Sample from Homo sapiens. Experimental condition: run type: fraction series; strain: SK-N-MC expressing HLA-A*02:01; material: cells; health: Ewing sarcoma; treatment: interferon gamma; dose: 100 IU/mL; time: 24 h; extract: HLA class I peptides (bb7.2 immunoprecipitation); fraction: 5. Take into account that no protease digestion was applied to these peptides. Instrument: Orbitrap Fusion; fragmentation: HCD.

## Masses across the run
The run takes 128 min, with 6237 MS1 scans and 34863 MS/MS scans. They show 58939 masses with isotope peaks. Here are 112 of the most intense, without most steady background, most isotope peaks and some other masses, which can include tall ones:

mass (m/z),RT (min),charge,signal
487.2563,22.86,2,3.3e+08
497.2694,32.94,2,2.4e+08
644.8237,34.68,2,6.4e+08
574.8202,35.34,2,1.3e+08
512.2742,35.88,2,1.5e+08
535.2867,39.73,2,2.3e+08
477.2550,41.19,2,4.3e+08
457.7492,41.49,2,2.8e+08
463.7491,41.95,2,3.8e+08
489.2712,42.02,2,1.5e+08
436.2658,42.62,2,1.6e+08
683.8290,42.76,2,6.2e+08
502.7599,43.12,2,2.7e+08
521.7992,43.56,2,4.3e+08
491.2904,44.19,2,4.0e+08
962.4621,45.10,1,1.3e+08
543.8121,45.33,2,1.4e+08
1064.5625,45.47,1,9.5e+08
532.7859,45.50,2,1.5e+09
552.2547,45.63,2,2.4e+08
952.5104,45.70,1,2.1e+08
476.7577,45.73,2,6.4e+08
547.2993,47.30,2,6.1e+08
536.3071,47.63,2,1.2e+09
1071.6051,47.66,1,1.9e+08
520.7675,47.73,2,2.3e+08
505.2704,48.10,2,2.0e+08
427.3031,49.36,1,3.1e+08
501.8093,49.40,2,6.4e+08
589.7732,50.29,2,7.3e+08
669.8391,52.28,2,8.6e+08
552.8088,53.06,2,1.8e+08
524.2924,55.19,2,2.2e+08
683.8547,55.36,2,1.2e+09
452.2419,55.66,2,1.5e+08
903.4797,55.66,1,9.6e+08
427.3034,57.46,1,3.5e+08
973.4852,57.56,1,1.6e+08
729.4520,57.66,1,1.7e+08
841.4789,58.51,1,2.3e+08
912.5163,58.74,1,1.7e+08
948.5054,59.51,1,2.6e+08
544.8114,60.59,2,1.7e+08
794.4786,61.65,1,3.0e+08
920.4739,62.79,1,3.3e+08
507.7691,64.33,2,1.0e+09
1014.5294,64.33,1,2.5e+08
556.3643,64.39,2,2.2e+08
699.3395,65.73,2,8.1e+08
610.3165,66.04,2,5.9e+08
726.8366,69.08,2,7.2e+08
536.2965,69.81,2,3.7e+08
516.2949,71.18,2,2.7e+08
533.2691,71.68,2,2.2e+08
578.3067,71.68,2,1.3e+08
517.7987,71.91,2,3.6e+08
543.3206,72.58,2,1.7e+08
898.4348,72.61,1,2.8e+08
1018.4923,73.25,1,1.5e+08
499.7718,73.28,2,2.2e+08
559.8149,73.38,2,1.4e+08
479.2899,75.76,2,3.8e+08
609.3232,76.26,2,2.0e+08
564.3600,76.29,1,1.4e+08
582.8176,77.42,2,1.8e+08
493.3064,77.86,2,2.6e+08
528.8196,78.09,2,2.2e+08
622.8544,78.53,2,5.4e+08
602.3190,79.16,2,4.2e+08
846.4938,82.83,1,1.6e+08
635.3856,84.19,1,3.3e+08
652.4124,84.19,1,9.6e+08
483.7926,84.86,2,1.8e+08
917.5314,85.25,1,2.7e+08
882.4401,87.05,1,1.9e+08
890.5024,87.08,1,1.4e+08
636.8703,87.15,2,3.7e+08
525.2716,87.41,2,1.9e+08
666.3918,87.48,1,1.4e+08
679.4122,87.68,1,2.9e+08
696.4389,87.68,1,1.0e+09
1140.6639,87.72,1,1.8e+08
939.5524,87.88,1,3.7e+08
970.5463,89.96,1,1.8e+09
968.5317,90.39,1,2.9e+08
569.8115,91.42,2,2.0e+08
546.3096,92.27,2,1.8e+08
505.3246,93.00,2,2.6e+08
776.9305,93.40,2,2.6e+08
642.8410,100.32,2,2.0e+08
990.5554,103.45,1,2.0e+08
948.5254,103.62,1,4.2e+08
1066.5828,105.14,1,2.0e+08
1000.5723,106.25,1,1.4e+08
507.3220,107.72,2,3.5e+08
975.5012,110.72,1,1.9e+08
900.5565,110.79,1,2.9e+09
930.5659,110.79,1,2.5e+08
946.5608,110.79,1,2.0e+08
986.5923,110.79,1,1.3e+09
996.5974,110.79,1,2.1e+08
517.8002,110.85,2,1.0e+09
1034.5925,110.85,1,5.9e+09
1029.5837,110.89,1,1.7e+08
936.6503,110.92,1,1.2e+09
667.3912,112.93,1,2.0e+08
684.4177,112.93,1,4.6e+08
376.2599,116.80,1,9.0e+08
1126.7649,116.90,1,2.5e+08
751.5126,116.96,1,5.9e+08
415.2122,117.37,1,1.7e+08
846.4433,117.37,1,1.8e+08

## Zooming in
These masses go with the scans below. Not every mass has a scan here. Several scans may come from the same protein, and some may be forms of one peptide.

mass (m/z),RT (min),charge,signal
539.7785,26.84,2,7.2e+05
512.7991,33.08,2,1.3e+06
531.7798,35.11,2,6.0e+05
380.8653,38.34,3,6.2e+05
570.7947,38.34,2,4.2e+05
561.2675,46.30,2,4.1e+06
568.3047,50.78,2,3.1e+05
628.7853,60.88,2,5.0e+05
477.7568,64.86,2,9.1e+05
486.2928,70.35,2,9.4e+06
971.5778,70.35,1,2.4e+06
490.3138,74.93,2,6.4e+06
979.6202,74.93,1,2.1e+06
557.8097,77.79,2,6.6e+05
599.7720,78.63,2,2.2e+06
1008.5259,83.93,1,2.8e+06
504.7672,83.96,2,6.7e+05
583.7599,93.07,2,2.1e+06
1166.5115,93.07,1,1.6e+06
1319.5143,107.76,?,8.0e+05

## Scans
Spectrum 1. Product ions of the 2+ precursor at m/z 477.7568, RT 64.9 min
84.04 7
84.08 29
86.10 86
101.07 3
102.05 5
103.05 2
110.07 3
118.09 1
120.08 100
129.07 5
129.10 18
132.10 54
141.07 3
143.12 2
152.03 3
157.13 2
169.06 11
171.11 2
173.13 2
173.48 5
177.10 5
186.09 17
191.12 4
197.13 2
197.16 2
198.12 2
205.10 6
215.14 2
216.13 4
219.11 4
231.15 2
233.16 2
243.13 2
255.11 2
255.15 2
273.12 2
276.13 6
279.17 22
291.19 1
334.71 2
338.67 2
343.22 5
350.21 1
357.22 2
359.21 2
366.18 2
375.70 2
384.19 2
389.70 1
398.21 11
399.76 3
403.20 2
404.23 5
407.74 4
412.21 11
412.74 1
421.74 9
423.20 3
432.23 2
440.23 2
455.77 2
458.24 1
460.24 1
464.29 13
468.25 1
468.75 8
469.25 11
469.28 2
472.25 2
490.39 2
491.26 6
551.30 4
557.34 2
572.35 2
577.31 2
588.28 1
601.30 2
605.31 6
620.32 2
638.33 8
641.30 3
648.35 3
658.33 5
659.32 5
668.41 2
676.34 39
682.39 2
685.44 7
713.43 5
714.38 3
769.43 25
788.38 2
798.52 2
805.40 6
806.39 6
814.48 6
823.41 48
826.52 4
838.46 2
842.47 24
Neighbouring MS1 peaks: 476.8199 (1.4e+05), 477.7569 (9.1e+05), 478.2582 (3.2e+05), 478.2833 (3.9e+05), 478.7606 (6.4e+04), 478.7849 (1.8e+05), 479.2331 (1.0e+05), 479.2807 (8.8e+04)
Interpreted peaks: 132.10 y1 +I | 279.17 y2 +F | 350.21 y3 +A | 682.39 y6 +KGF | 769.43 y7 +S | 186.09 b2 +GQ | 273.12 b3 +S | 458.24 b5 +KG | 605.31 b6 +F | 676.34 b7 +A | 338.67 b7++ | 823.41 b8 +F | 412.21 b8++ | 169.06 b2-NH3 | 255.11 b3-H2O | 384.19 b4-NH3 | 440.23 b5-H2O | 588.28 b6-NH3 | 658.33 b7-H2O | 659.32 b7-NH3 | 805.40 b8-H2O | 806.39 b8-NH3 | 403.20 b8-H2O++ | 577.31 a6 | 648.35 a7 | 468.75 parent-H2O++ | 469.25 parent-NH3++ | 177.10 int. GF-CO | 191.12 int. FA-CO | 198.12 int. SK-H2O | 205.10 int. GF | 216.13 int. SK | 219.11 int. FA | 276.13 int. GFA | 404.23 int. KGFA | 423.20 int. GFAF | 84.04 Imm-Q-NH3 | 84.08 Imm-K-NH3 | 86.10 Imm-L/I | 101.07 Imm-Q | 120.08 Imm-F
Putative peptide: GQSKGFAFI
Confidence in the match: 0.99
Other candidates: none
Protein: Eukaryotic translation initiation factor 3 subunit G (EIF3G, O75821)

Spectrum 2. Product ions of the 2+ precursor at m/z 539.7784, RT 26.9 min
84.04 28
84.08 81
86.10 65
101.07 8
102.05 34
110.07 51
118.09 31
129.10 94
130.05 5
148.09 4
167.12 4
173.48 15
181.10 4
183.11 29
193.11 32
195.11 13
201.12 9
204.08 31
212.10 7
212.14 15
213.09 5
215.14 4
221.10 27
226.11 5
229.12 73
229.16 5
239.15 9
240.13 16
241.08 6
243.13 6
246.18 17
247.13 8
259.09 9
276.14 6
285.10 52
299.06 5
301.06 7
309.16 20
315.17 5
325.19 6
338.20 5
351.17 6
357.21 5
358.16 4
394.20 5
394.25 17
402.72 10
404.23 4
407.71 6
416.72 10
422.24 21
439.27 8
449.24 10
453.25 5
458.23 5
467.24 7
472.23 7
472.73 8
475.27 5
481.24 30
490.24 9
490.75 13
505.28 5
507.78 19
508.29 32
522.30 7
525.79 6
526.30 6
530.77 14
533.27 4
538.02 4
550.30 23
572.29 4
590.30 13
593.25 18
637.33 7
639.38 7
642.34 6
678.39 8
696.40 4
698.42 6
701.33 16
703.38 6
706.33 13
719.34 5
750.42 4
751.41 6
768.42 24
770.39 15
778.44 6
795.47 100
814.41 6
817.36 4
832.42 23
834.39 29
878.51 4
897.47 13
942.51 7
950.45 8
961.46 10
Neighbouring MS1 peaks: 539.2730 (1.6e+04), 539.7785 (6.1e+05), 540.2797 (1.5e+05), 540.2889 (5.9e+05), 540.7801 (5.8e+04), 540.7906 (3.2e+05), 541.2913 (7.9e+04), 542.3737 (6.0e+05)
Interpreted peaks: 118.09 y1 +V | 247.13 y2 +E | 950.45 y8 | 276.14 b2 +KM[Oxidation] | 404.23 b3 +K | 475.27 b4 +A | 590.30 b5 +D | 703.38 b6 +L | 832.42 b7 +E | 416.72 b7++ | 961.46 b8 +E | 481.24 b8++ | 229.12 y2-H2O | 358.16 y3-H2O | 212.14 b2-CH4SO | 526.30 b5-CH4SO | 572.29 b5-H2O | 639.38 b6-CH4SO | 768.42 b7-CH4SO | 814.41 b7-H2O | 407.71 b7-H2O++ | 897.47 b8-CH4SO | 472.23 b8-H2O++ | 472.73 b8-NH3++ | 507.78 parent-CH4SO++ | 530.77 parent-H2O++ | 315.17 int. KAD | 84.04 Imm-E-H2O | 84.08 Imm-K-NH3 | 86.10 Imm-L/I | 102.05 Imm-E
Putative peptide: KM[Oxidation]KADLEEV
Confidence in the match: 0.99
Other candidates: none
Protein: Kinesin-like protein KIF15 (KIF15, Q9NS87)
Apparently also in the isolation window: HM[Oxidation]PPNLQKV, 2+, precursor 540.29. Ions: 246.18 y2 | 285.10 b2 | 593.25 b5 | 698.42 y6 | 706.33 b6 | 795.47 y7 | 834.39 b7 | 942.51 y8

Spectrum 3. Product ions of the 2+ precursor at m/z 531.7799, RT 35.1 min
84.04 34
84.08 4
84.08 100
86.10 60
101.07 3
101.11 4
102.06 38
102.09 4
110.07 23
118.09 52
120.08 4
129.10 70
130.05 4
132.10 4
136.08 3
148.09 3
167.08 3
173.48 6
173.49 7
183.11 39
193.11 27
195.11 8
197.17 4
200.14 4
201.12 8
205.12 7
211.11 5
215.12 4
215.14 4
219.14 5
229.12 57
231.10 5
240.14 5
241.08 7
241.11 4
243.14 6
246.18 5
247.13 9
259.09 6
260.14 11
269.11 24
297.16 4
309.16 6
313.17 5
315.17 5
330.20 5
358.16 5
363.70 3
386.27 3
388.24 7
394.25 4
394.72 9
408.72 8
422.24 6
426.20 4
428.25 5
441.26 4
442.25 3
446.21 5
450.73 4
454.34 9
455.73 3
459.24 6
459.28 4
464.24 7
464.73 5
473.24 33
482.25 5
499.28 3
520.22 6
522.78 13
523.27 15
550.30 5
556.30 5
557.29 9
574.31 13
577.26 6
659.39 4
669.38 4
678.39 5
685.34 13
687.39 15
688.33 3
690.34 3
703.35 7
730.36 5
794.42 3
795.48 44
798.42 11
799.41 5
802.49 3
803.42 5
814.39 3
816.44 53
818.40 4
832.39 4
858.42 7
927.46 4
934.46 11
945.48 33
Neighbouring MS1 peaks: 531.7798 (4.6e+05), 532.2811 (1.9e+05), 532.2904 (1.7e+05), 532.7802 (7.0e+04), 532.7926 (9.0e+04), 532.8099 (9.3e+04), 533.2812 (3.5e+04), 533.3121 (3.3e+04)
Compared with scan 2, this peptide measures about 16.00 Da lighter. The peaks in common include that scan's y1 and y2. Moved by the same mass: scan 2's b2 to 260.14, b3 to 388.24, b4 to 459.28, b5 to 574.31, b6 to 687.39.
Interpreted peaks: 118.09 y1 +V | 247.13 y2 +E | 803.42 y7 | 934.46 y8 +M | 260.14 b2 +KM | 388.24 b3 +K | 459.28 b4 +A | 574.31 b5 +D | 687.39 b6 +L | 816.44 b7 +E | 408.72 b7++ | 945.48 b8 +E | 473.24 b8++ | 229.12 y2-H2O | 358.16 y3-H2O | 441.26 b4-H2O | 442.25 b4-NH3 | 556.30 b5-H2O | 669.38 b6-H2O | 798.42 b7-H2O | 799.41 b7-NH3 | 927.46 b8-H2O | 464.24 b8-H2O++ | 464.73 b8-NH3++ | 101.11 a1 | 659.39 a6 | 522.78 parent-H2O++ | 523.27 parent-NH3++ | 315.17 int. KAD | 428.25 int. KADL | 446.21 int. MKAD | 84.04 Imm-E-H2O | 84.08 Imm-K-NH3 | 86.10 Imm-L/I | 102.06 Imm-E
Putative peptide: KMKADLEEV
Confidence in the match: 0.99
Other candidates: none
Protein: Kinesin-like protein KIF15 (KIF15, Q9NS87)

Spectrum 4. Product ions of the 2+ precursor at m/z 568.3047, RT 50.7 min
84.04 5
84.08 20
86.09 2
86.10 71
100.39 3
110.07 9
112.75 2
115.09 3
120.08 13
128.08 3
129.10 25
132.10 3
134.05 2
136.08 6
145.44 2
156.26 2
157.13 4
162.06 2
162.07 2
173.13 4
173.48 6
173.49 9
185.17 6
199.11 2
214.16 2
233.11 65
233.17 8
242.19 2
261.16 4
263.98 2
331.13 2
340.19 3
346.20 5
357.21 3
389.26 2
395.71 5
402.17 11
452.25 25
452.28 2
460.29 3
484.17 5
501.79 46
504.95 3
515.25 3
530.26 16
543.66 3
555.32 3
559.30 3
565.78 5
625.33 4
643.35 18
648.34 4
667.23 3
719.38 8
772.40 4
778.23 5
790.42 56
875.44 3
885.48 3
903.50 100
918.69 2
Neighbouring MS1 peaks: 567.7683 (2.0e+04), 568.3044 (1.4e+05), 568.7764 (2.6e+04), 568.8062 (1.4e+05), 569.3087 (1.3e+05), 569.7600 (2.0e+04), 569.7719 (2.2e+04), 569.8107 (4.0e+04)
Interpreted peaks: 134.05 y1 +D | 233.11 y2 +V | 346.20 y3 +I | 261.16 b2 +FL | 389.26 b3 +K | 648.34 b6 +SGD | 719.38 b7 +A | 790.42 b8 +A | 395.71 b8++ | 903.50 b9 +I | 452.25 b9++ | 501.79 b10++ +V | 772.40 b8-H2O | 885.48 b9-H2O | 233.17 a2 | 559.30 parent-H2O++ | 242.19 int. LK | 331.13 int. SGDA | 84.08 Imm-K-NH3 | 86.10 Imm-L/I | 120.08 Imm-F
Putative peptide: FLKSGDAAIVD
Confidence in the match: 0.99
Other candidates: none
Protein: Elongation factor 1-alpha 1 (EEF1A1, P68104) (or a close relative)

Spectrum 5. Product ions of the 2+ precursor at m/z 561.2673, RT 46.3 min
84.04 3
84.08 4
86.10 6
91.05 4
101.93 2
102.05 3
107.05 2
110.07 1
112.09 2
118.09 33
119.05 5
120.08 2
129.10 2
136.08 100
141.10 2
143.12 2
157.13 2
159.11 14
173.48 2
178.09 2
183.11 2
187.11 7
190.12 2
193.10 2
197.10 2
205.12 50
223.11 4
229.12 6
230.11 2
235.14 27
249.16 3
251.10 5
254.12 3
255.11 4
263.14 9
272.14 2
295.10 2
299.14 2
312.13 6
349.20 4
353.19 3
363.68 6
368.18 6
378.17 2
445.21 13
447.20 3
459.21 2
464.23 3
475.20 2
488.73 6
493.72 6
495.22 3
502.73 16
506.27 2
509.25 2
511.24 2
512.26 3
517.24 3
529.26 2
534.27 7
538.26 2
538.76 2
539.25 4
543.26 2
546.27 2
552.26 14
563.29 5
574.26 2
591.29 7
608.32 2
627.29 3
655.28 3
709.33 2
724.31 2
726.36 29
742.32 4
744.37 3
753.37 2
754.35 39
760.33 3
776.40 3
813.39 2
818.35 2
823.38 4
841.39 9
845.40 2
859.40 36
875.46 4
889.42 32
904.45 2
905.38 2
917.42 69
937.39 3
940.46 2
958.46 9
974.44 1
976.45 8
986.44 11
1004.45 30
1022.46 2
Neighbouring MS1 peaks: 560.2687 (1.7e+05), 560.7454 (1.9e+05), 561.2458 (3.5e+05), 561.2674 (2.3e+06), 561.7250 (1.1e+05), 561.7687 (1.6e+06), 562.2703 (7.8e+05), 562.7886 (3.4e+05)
Interpreted peaks: 118.09 y1 +V | 205.12 y2 +S | 368.18 y3 +Y | 744.37 y6 +RGY | 859.40 y7 +D | 958.46 y8 +V | 263.14 b2 +YV | 378.17 b3 +D | 534.27 b4 +R | 591.29 b5 +G | 754.35 b6 +Y | 917.42 b7 +Y | 459.21 b7++ | 1004.45 b8 +S | 502.73 b8++ | 187.11 y2-H2O | 726.36 y6-H2O | 363.68 y6-H2O++ | 841.39 y7-H2O | 940.46 y8-H2O | 517.24 b4-NH3 | 574.26 b5-NH3 | 986.44 b8-H2O | 493.72 b8-H2O++ | 235.14 a2 | 506.27 a4 | 563.29 a5 | 889.42 a7 | 976.45 a8 | 552.26 parent-H2O++ | 223.11 int. YS-CO | 251.10 int. YS | 272.14 int. DR | 112.09 Imm-R-NH3 | 136.08 Imm-Y
Putative peptide: YVDRGYYSV
Confidence in the match: 0.99
Other candidates: none
Protein: Serine/threonine-protein phosphatase 2A catalytic subunit alpha isoform (PPP2CA, P67775) (or a close relative)

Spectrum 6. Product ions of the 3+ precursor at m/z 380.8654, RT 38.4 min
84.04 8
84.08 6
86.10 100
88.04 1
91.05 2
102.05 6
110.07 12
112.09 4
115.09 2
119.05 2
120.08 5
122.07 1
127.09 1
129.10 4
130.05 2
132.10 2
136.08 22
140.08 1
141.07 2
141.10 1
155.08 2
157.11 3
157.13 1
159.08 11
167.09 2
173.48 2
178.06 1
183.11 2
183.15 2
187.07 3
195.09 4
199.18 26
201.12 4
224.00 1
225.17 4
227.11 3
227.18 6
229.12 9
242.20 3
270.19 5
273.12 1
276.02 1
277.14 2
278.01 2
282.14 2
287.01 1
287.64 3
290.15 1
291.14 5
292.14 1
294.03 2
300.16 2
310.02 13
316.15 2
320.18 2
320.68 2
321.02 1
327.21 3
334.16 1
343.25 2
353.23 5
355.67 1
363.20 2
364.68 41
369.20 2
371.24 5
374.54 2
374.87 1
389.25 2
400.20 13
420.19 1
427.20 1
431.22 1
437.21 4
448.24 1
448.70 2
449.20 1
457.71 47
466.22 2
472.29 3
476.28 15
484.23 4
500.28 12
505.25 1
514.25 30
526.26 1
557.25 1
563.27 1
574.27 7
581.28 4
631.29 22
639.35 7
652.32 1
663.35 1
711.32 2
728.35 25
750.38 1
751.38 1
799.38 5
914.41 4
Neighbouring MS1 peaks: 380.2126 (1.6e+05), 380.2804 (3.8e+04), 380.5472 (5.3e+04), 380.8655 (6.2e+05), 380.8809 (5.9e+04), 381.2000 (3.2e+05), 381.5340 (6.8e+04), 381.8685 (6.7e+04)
Interpreted peaks: 437.21 y3 +RDF | 574.27 y4 +H | 287.64 y4++ | 631.29 y5 +G | 316.15 y5++ | 728.35 y6 +P | 364.68 y6++ | 799.38 y7 +A | 400.20 y7++ | 914.41 y8 +D | 457.71 y8++ | 514.25 y9++ +I | 227.18 b2 +II | 420.19 y3-NH3 | 557.25 y4-NH3 | 711.32 y6-NH3 | 355.67 y6-H2O++ | 448.70 y8-H2O++ | 449.20 y8-NH3++ | 505.25 y9-H2O++ | 199.18 a2 | 127.09 int. PG-CO | 155.08 int. PG | 159.08 int. DA-CO | 167.09 int. GH-CO | 187.07 int. DA | 195.09 int. GH | 201.12 int. ID-CO | 229.12 int. ID | 292.14 int. PGH | 300.16 int. IDA | 448.24 int. PGHR | 466.22 int. GHRD | 563.27 int. PGHRD | 86.10 Imm-L/I | 88.04 Imm-D | 110.07 Imm-H | 112.09 Imm-R-NH3 | 120.08 Imm-F
Putative peptide: IIDAPGHRDF
Confidence in the match: 0.99
Other candidates: none
Protein: Elongation factor 1-alpha 1 (EEF1A1, P68104) (or a close relative)
Apparently also in the isolation window: RLTEYSRTL, 3+, precursor 380.21. Ions: 132.10 y1 | 270.19 b2 | 371.24 b3 | 389.25 y3 | 476.28 y4 | 500.28 b4 | 639.35 y5 | 663.35 b5 | 750.38 b6

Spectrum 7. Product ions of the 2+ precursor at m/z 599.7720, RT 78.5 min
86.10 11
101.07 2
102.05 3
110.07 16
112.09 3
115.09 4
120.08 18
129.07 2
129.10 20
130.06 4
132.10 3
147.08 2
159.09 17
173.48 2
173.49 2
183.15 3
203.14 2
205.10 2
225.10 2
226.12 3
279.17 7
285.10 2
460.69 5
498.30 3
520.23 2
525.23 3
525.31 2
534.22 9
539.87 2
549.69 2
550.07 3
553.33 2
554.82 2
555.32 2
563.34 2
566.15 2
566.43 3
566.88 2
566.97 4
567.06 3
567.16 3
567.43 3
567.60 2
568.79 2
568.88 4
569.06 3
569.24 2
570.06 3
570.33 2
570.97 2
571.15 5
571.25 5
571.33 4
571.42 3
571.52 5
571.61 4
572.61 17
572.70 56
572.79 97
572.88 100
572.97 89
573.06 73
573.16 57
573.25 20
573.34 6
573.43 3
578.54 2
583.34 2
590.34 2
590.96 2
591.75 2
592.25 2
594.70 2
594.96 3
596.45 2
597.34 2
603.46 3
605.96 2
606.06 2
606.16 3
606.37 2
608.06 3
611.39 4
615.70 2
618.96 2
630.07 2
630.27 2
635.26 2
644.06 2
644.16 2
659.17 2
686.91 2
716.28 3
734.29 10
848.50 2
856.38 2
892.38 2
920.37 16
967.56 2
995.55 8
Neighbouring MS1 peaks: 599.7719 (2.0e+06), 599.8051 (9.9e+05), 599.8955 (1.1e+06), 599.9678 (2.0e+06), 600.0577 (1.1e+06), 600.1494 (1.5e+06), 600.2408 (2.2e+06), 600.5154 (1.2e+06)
Interpreted peaks: none
Putative peptide: unknown

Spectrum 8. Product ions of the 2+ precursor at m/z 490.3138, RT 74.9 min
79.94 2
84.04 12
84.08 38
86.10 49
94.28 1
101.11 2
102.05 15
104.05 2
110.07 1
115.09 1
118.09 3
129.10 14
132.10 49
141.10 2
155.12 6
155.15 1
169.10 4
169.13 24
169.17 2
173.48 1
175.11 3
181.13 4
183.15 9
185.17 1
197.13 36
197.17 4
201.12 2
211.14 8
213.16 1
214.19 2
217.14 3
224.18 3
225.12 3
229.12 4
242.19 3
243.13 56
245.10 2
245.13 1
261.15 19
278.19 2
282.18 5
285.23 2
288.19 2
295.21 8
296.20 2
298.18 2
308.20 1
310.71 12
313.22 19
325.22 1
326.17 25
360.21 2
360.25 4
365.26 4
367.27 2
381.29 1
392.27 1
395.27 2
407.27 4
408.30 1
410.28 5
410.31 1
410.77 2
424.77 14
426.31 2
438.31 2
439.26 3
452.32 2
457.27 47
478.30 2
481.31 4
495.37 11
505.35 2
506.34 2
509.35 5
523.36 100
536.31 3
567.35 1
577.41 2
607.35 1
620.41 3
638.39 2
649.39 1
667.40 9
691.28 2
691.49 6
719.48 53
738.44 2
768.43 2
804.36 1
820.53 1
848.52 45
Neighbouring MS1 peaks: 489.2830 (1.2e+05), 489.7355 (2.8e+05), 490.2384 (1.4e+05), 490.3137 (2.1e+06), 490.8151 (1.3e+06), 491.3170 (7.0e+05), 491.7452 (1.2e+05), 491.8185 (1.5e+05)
Interpreted peaks: 132.10 y1 +L | 261.15 y2 +E | 360.21 y3 +V | 457.27 y4 +P | 667.40 y6 +PI | 738.44 y7 +A | 242.19 b2 +KL | 313.22 b3 +A | 410.28 b4 +P | 523.36 b5 +I | 620.41 b6 +P | 310.71 b6++ | 719.48 b7 +V | 360.25 b7++ | 848.52 b8 +E | 424.77 b8++ | 243.13 y2-H2O | 439.26 y4-H2O | 649.39 y6-H2O | 224.18 b2-H2O | 295.21 b3-H2O | 296.20 b3-NH3 | 392.27 b4-H2O | 197.13 b4-NH3++ | 505.35 b5-H2O | 506.34 b5-NH3 | 101.11 a1 | 214.19 a2 | 285.23 a3 | 495.37 a5 | 691.49 a7 | 820.53 a8 | 481.31 parent-H2O++ | 141.10 int. AP-CO | 169.10 int. AP | 183.15 int. PI-CO | 201.12 int. VE-CO | 211.14 int. PI | 229.12 int. VE | 282.18 int. LAP | 308.20 int. PIP | 326.17 int. PVE | 395.27 int. LAPI | 407.27 int. PIPV | 536.31 int. PIPVE | 84.04 Imm-E-H2O | 84.08 Imm-K-NH3 | 86.10 Imm-L/I | 102.05 Imm-E
Putative peptide: KLAPIPVEL
Confidence in the match: 0.99
Other candidates: none
Protein: Centrosomal protein of 120 kDa (CEP120, Q8N960)

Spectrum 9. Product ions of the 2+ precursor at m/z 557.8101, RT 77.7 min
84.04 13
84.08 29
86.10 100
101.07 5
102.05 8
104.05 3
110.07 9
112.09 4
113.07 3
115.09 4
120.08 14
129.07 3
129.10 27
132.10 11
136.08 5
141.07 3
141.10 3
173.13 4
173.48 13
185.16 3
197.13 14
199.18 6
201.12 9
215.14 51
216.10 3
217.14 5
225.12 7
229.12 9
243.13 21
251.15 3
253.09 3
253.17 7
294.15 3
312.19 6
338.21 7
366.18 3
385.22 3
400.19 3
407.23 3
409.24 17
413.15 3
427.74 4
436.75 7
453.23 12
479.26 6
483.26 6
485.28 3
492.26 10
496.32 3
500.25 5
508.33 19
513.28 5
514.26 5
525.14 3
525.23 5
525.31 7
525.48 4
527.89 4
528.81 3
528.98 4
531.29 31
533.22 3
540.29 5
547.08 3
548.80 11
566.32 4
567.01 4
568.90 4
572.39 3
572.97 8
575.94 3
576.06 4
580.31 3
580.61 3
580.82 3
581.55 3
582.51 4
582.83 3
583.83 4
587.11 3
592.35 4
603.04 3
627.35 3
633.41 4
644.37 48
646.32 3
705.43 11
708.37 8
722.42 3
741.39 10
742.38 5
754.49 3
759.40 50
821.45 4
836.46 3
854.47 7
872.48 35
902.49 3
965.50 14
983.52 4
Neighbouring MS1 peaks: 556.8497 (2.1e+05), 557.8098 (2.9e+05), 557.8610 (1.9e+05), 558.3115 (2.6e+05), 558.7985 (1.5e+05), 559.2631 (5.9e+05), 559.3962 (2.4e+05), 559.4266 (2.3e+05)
Interpreted peaks: 132.10 y1 +L | 531.29 y4 +RNE | 644.37 y5 +I | 759.40 y6 +D | 872.48 y7 +L | 436.75 y7++ | 243.13 b2 +EL | 854.47 b7 | 427.74 b7++ | 983.52 b8 +E | 492.26 b8++ | 513.28 y4-H2O | 514.26 y4-NH3 | 627.35 y5-NH3 | 741.39 y6-H2O | 742.38 y6-NH3 | 225.12 b2-H2O | 338.21 b3-H2O | 453.23 b4-H2O | 566.32 b5-H2O | 722.42 b6-H2O | 836.46 b7-H2O | 965.50 b8-H2O | 483.26 b8-H2O++ | 102.05 a1 | 215.14 a2 | 548.80 parent-H2O++ | 201.12 int. LD-CO | 229.12 int. LD | 385.22 int. DIR | 400.19 int. RNE | 84.04 Imm-E-H2O | 86.10 Imm-L/I | 112.09 Imm-R-NH3
Putative peptide: ELLDIRNEL
Confidence in the match: 0.99
Other candidates: none
Protein: Centrosomal protein of 120 kDa (CEP120, Q8N960)
Apparently also in the isolation window: ILHDLIPPPV, 2+, precursor 557.34. Ions: 312.19 y3 | 409.24 y4 | 479.26 b4 | 592.35 b5 | 705.43 b6

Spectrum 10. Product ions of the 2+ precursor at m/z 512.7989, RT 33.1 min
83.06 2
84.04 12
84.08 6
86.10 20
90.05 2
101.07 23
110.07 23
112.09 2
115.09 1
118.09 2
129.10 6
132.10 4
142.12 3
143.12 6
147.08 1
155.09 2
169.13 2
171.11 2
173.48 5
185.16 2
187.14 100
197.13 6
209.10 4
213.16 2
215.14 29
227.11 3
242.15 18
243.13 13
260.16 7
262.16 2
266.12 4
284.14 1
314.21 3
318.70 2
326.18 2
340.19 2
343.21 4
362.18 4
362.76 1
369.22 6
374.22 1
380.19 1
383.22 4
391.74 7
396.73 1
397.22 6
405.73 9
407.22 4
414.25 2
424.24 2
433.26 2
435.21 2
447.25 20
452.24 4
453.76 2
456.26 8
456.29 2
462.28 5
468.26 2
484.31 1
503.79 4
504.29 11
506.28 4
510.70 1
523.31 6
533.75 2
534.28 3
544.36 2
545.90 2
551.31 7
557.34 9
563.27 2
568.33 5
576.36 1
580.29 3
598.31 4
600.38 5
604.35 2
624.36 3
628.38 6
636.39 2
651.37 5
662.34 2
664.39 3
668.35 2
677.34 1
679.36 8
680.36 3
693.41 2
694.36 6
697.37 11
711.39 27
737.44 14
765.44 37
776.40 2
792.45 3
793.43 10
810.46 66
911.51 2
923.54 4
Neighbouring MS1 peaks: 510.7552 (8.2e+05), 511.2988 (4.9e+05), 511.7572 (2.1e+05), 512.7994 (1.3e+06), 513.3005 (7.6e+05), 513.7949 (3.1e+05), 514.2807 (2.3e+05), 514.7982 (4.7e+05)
Interpreted peaks: 132.10 y1 +L | 260.16 y2 +Q | 397.22 y3 +H | 468.26 y4 +A | 624.36 y5 +R | 711.39 y6 +S | 810.46 y7 +V | 405.73 y7++ | 923.54 y8 +L | 462.28 y8++ | 215.14 b2 +TL | 314.21 b3 +V | 557.34 b5 +SR | 628.38 b6 +A | 765.44 b7 +H | 383.22 b7++ | 447.25 b8++ +Q | 242.15 y2-H2O | 243.13 y2-NH3 | 380.19 y3-NH3 | 694.36 y6-NH3 | 792.45 y7-H2O | 793.43 y7-NH3 | 396.73 y7-H2O++ | 453.76 y8-NH3++ | 197.13 b2-H2O | 374.22 b7-H2O++ | 187.14 a2 | 600.38 a6 | 737.44 a7 | 503.79 parent-H2O++ | 504.29 parent-NH3++ | 185.16 int. LV-CO | 209.10 int. AH | 213.16 int. LV | 266.12 int. HQ | 343.21 int. VSR | 414.25 int. VSRA | 452.24 int. SRAH | 456.29 int. LVSR | 84.04 Imm-Q-NH3 | 86.10 Imm-L/I | 101.07 Imm-Q | 110.07 Imm-H | 112.09 Imm-R-NH3
Putative peptide: TLVSRAHQL
Confidence in the match: 0.99
Other candidates: none
Protein: Serine/threonine-protein phosphatase 2A catalytic subunit alpha isoform (PPP2CA, P67775) (or a close relative)

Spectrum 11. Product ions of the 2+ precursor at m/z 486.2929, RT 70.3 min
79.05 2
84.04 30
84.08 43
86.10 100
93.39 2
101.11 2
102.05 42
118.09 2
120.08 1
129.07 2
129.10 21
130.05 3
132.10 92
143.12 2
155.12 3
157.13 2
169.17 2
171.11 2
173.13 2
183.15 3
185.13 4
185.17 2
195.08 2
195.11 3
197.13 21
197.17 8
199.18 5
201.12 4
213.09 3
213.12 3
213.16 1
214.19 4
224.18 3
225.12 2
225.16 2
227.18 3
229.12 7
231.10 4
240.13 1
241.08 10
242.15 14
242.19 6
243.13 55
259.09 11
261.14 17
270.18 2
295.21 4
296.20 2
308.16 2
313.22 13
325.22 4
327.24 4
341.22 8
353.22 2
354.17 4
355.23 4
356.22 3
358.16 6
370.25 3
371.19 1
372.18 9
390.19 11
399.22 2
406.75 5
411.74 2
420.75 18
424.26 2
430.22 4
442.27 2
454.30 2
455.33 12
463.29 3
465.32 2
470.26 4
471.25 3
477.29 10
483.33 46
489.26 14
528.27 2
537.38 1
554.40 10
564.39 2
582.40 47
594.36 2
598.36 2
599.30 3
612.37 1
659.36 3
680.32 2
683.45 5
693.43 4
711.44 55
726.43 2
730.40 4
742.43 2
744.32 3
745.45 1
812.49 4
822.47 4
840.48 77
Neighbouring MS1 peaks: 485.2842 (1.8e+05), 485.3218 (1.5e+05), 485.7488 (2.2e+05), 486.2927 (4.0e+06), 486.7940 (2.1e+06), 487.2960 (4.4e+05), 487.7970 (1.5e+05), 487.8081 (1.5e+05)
Interpreted peaks: 132.10 y1 +L | 261.14 y2 +E | 390.19 y3 +E | 489.26 y4 +V | 659.36 y6 +GL | 730.40 y7 +A | 242.19 b2 +KL | 313.22 b3 +A | 370.25 b4 +G | 483.33 b5 +L | 582.40 b6 +V | 711.44 b7 +E | 356.22 b7++ | 840.48 b8 +E | 420.75 b8++ | 243.13 y2-H2O | 372.18 y3-H2O | 471.25 y4-H2O | 224.18 b2-H2O | 225.16 b2-NH3 | 295.21 b3-H2O | 296.20 b3-NH3 | 353.22 b4-NH3 | 465.32 b5-H2O | 564.39 b6-H2O | 693.43 b7-H2O | 822.47 b8-H2O | 411.74 b8-H2O++ | 101.11 a1 | 214.19 a2 | 455.33 a5 | 554.40 a6 | 683.45 a7 | 812.49 a8 | 477.29 parent-H2O++ | 129.07 int. AG | 143.12 int. GL-CO | 157.13 int. LA-CO | 171.11 int. GL | 185.13 int. LA | 185.17 int. LV-CO | 201.12 int. VE-CO | 213.16 int. LV | 229.12 int. VE | 231.10 int. EE-CO | 241.08 int. EE-H2O | 242.15 int. LAG | 259.09 int. EE | 270.18 int. GLV | 341.22 int. AGLV | 355.23 int. LAGL | 358.16 int. VEE | 399.22 int. GLVE | 84.04 Imm-E-H2O | 84.08 Imm-K-NH3 | 86.10 Imm-L/I | 102.05 Imm-E
Putative peptide: KLAGLVEEL
Confidence in the match: 0.99
Other candidates: none
Protein: Anaphase-promoting complex subunit 16 (ANAPC16, Q96DE5)

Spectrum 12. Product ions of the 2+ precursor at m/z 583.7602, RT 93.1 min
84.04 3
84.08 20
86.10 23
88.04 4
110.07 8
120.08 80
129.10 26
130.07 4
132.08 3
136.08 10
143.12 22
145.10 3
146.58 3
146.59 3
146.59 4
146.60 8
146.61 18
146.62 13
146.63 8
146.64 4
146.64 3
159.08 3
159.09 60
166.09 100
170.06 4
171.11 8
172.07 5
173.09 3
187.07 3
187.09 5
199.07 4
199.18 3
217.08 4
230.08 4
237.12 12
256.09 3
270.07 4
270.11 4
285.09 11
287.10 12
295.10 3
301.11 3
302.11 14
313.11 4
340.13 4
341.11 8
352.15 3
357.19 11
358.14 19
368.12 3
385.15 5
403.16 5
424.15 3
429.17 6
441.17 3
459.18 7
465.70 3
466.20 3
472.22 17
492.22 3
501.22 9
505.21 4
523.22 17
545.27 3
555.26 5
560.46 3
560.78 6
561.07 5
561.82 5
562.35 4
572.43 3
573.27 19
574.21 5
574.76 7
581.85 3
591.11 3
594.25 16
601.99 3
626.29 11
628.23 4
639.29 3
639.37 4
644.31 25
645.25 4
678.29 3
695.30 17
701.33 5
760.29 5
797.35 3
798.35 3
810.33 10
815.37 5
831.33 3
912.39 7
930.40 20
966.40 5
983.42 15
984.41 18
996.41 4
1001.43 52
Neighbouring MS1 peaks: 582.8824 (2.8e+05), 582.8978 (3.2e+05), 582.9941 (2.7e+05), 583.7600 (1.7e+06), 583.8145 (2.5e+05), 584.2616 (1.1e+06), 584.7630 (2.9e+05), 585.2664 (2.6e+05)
Interpreted peaks: 166.09 y1 +F | 237.12 y2 +A | 352.15 y3 +D | 466.20 y4 +N | 523.22 y5 +G | 594.25 y6 +A | 695.30 y7 +T | 810.33 y8 +D | 996.41 y9 +W | 171.11 b2 +GL | 357.19 b3 +W | 472.22 b4 +D | 573.27 b5 +T | 644.31 b6 +A | 701.33 b7 +G | 815.37 b8 +N | 930.40 b9 +D | 1001.43 b10 +A | 505.21 y5-H2O | 555.26 b5-H2O | 626.29 b6-H2O | 797.35 b8-H2O | 798.35 b8-NH3 | 912.39 b9-H2O | 983.42 b10-H2O | 984.41 b10-NH3 | 143.12 a2 | 545.27 a5 | 574.76 parent-H2O++ | 145.10 int. TA-CO | 159.08 int. DA-CO | 172.07 int. GN | 173.09 int. TA | 187.07 int. DA | 199.07 int. DT-H2O | 217.08 int. DT | 230.08 int. ND | 287.10 int. GND | 301.11 int. NDA | 302.11 int. WD | 358.14 int. AGND | 385.15 int. WDT-H2O | 403.16 int. WDT | 86.10 Imm-L/I | 88.04 Imm-D | 120.08 Imm-F | 159.09 Imm-W
Putative peptide: GLWDTAGNDAF
Confidence in the match: 0.99
Other candidates: none
Protein: Rho-related GTP-binding protein RhoH (RHOH, Q15669)

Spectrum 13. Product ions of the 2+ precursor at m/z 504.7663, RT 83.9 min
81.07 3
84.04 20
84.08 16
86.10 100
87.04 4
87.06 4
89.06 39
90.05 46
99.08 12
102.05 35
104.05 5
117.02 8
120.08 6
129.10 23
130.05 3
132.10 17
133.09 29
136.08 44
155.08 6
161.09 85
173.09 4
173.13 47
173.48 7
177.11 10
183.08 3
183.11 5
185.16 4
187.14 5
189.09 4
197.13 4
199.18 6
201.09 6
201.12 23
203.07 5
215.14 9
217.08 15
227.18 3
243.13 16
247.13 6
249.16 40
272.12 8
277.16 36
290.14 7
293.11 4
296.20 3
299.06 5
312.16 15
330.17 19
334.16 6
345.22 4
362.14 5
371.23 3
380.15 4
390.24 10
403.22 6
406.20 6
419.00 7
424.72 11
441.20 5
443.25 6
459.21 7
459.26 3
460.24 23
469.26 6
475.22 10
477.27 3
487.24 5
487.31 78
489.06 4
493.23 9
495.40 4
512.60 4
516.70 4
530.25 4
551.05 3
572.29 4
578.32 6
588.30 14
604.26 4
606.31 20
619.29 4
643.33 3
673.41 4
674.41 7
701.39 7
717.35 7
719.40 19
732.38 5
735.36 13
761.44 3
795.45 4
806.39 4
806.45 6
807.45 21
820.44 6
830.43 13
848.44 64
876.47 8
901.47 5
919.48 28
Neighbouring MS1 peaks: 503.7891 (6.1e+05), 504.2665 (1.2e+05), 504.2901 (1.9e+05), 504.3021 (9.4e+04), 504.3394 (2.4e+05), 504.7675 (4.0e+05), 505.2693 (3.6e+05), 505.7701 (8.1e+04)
Interpreted peaks: 90.05 y1 +A | 161.09 y2 +A | 290.14 y3 +E | 403.22 y4 +L | 619.29 y6 +SE | 732.38 y7 +I | 277.16 b2 +YL | 390.24 b3 +I | 477.27 b4 +S | 606.31 b5 +E | 719.40 b6 +L | 848.44 b7 +E | 919.48 b8 +A | 272.12 y3-H2O | 459.26 b4-H2O | 588.30 b5-H2O | 701.39 b6-H2O | 830.43 b7-H2O | 901.47 b8-H2O | 249.16 a2 | 578.32 a5 | 820.44 a7 | 173.09 int. EA-CO | 173.13 int. IS-CO | 183.08 int. EA-H2O | 183.11 int. IS-H2O | 189.09 int. SE-CO | 199.18 int. LI-CO | 201.09 int. EA | 201.12 int. IS | 215.14 int. EL-CO | 217.08 int. SE | 227.18 int. LI | 243.13 int. EL | 312.16 int. ISE-H2O | 330.17 int. ISE | 443.25 int. LISE | 459.21 int. SELE | 84.04 Imm-E-H2O | 86.10 Imm-L/I | 102.05 Imm-E | 136.08 Imm-Y
Putative peptide: YLISELEAA
Confidence in the match: 0.99
Other candidates: none
Protein: Protein FAM98A (FAM98A, Q8NCA5)

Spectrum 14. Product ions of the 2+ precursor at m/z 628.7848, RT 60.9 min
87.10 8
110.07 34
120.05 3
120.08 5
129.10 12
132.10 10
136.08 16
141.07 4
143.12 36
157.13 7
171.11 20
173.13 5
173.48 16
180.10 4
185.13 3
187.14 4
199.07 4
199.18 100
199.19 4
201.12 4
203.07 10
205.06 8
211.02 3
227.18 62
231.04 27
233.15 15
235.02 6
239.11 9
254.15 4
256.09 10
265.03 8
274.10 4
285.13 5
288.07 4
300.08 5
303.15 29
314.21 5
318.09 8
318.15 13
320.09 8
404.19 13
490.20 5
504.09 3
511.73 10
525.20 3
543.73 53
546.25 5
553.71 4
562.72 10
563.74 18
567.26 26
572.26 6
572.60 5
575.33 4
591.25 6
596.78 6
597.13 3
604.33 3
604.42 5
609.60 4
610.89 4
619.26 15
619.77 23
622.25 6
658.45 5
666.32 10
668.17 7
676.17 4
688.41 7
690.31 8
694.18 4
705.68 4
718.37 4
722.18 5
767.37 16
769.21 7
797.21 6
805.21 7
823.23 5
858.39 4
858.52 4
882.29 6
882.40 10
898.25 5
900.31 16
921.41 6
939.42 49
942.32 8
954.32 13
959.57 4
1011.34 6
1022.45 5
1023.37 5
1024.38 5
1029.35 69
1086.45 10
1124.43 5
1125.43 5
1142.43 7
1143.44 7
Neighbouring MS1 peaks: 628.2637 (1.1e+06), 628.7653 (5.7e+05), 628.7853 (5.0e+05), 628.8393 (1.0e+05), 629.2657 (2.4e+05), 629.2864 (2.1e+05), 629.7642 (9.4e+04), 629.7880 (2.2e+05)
Interpreted peaks: 303.15 y2 +HF | 404.19 y3 +T | 567.26 y4 +Y | 666.32 y5 +V | 767.37 y6 +T | 882.40 y7 +D | 939.42 y8 +G | 1086.45 y9 +M[Oxidation] | 543.73 y9++ | 171.11 b2 +GL | 318.15 b3 +M[Oxidation] | 490.20 b5 +GD | 591.25 b6 +T | 690.31 b7 +V | 546.25 b10++ +YTH | 285.13 y2-H2O | 921.41 y8-H2O | 1022.45 y9-CH4SO | 511.73 y9-CH4SO++ | 254.15 b3-CH4SO | 143.12 a2 | 596.78 parent-CH4SO++ | 256.09 int. GDT-H2O | 274.10 int. GDT | 320.09 int. M[Oxidation]GD | 110.07 Imm-H | 120.08 Imm-F | 136.08 Imm-Y
Putative peptide: GLM[Oxidation]GDTVYTHF
Confidence in the match: 0.99
Other candidates: none
Protein: Kidney mitochondrial carrier protein 1 (SLC25A30, Q5SVS4)

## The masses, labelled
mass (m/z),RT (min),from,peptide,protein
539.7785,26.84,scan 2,KM[Oxidation]KADLEEV,KIF15
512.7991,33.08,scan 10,TLVSRAHQL,PPP2CA (or a close relative)
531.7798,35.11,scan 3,KMKADLEEV,KIF15
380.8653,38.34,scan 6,IIDAPGHRDF,EEF1A1 (or a close relative)
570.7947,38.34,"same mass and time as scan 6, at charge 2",IIDAPGHRDF,EEF1A1 (or a close relative)
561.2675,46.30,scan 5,YVDRGYYSV,PPP2CA (or a close relative)
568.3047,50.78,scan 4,FLKSGDAAIVD,EEF1A1 (or a close relative)
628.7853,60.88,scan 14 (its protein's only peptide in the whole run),GLM[Oxidation]GDTVYTHF,SLC25A30 (rests on one peptide)
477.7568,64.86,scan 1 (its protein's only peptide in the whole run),GQSKGFAFI,EIF3G (rests on one peptide)
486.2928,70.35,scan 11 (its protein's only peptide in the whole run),KLAGLVEEL,ANAPC16 (rests on one peptide)
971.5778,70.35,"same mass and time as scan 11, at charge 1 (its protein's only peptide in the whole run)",KLAGLVEEL,ANAPC16 (rests on one peptide)
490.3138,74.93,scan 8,KLAPIPVEL,CEP120
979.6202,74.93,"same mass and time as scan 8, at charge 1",KLAPIPVEL,CEP120
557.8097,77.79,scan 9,ELLDIRNEL,CEP120
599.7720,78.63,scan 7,not assigned,-
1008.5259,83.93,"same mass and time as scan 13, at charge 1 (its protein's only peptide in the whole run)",YLISELEAA,FAM98A (rests on one peptide)
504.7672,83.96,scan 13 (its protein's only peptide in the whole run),YLISELEAA,FAM98A (rests on one peptide)
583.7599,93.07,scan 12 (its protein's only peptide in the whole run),GLWDTAGNDAF,RHOH (rests on one peptide)
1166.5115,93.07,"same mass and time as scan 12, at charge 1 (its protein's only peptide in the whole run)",GLWDTAGNDAF,RHOH (rests on one peptide)
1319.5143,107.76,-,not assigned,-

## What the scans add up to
- Scans 4 and 6: 2 peptides of Elongation factor 1-alpha 1 (EEF1A1, P68104). These scans cover residues 89-98 and 393-403 of its 462 residues. Each could also come from a close relative.
- Scans 5 and 10: 2 peptides of Serine/threonine-protein phosphatase 2A catalytic subunit alpha isoform (PPP2CA, P67775). These scans cover residues 86-94 and 235-243 of its 309 residues. Each could also come from a close relative.
- Scans 8 and 9: 2 peptides of Centrosomal protein of 120 kDa (CEP120, Q8N960). These scans cover residues 320-328 and 899-907 of its 986 residues.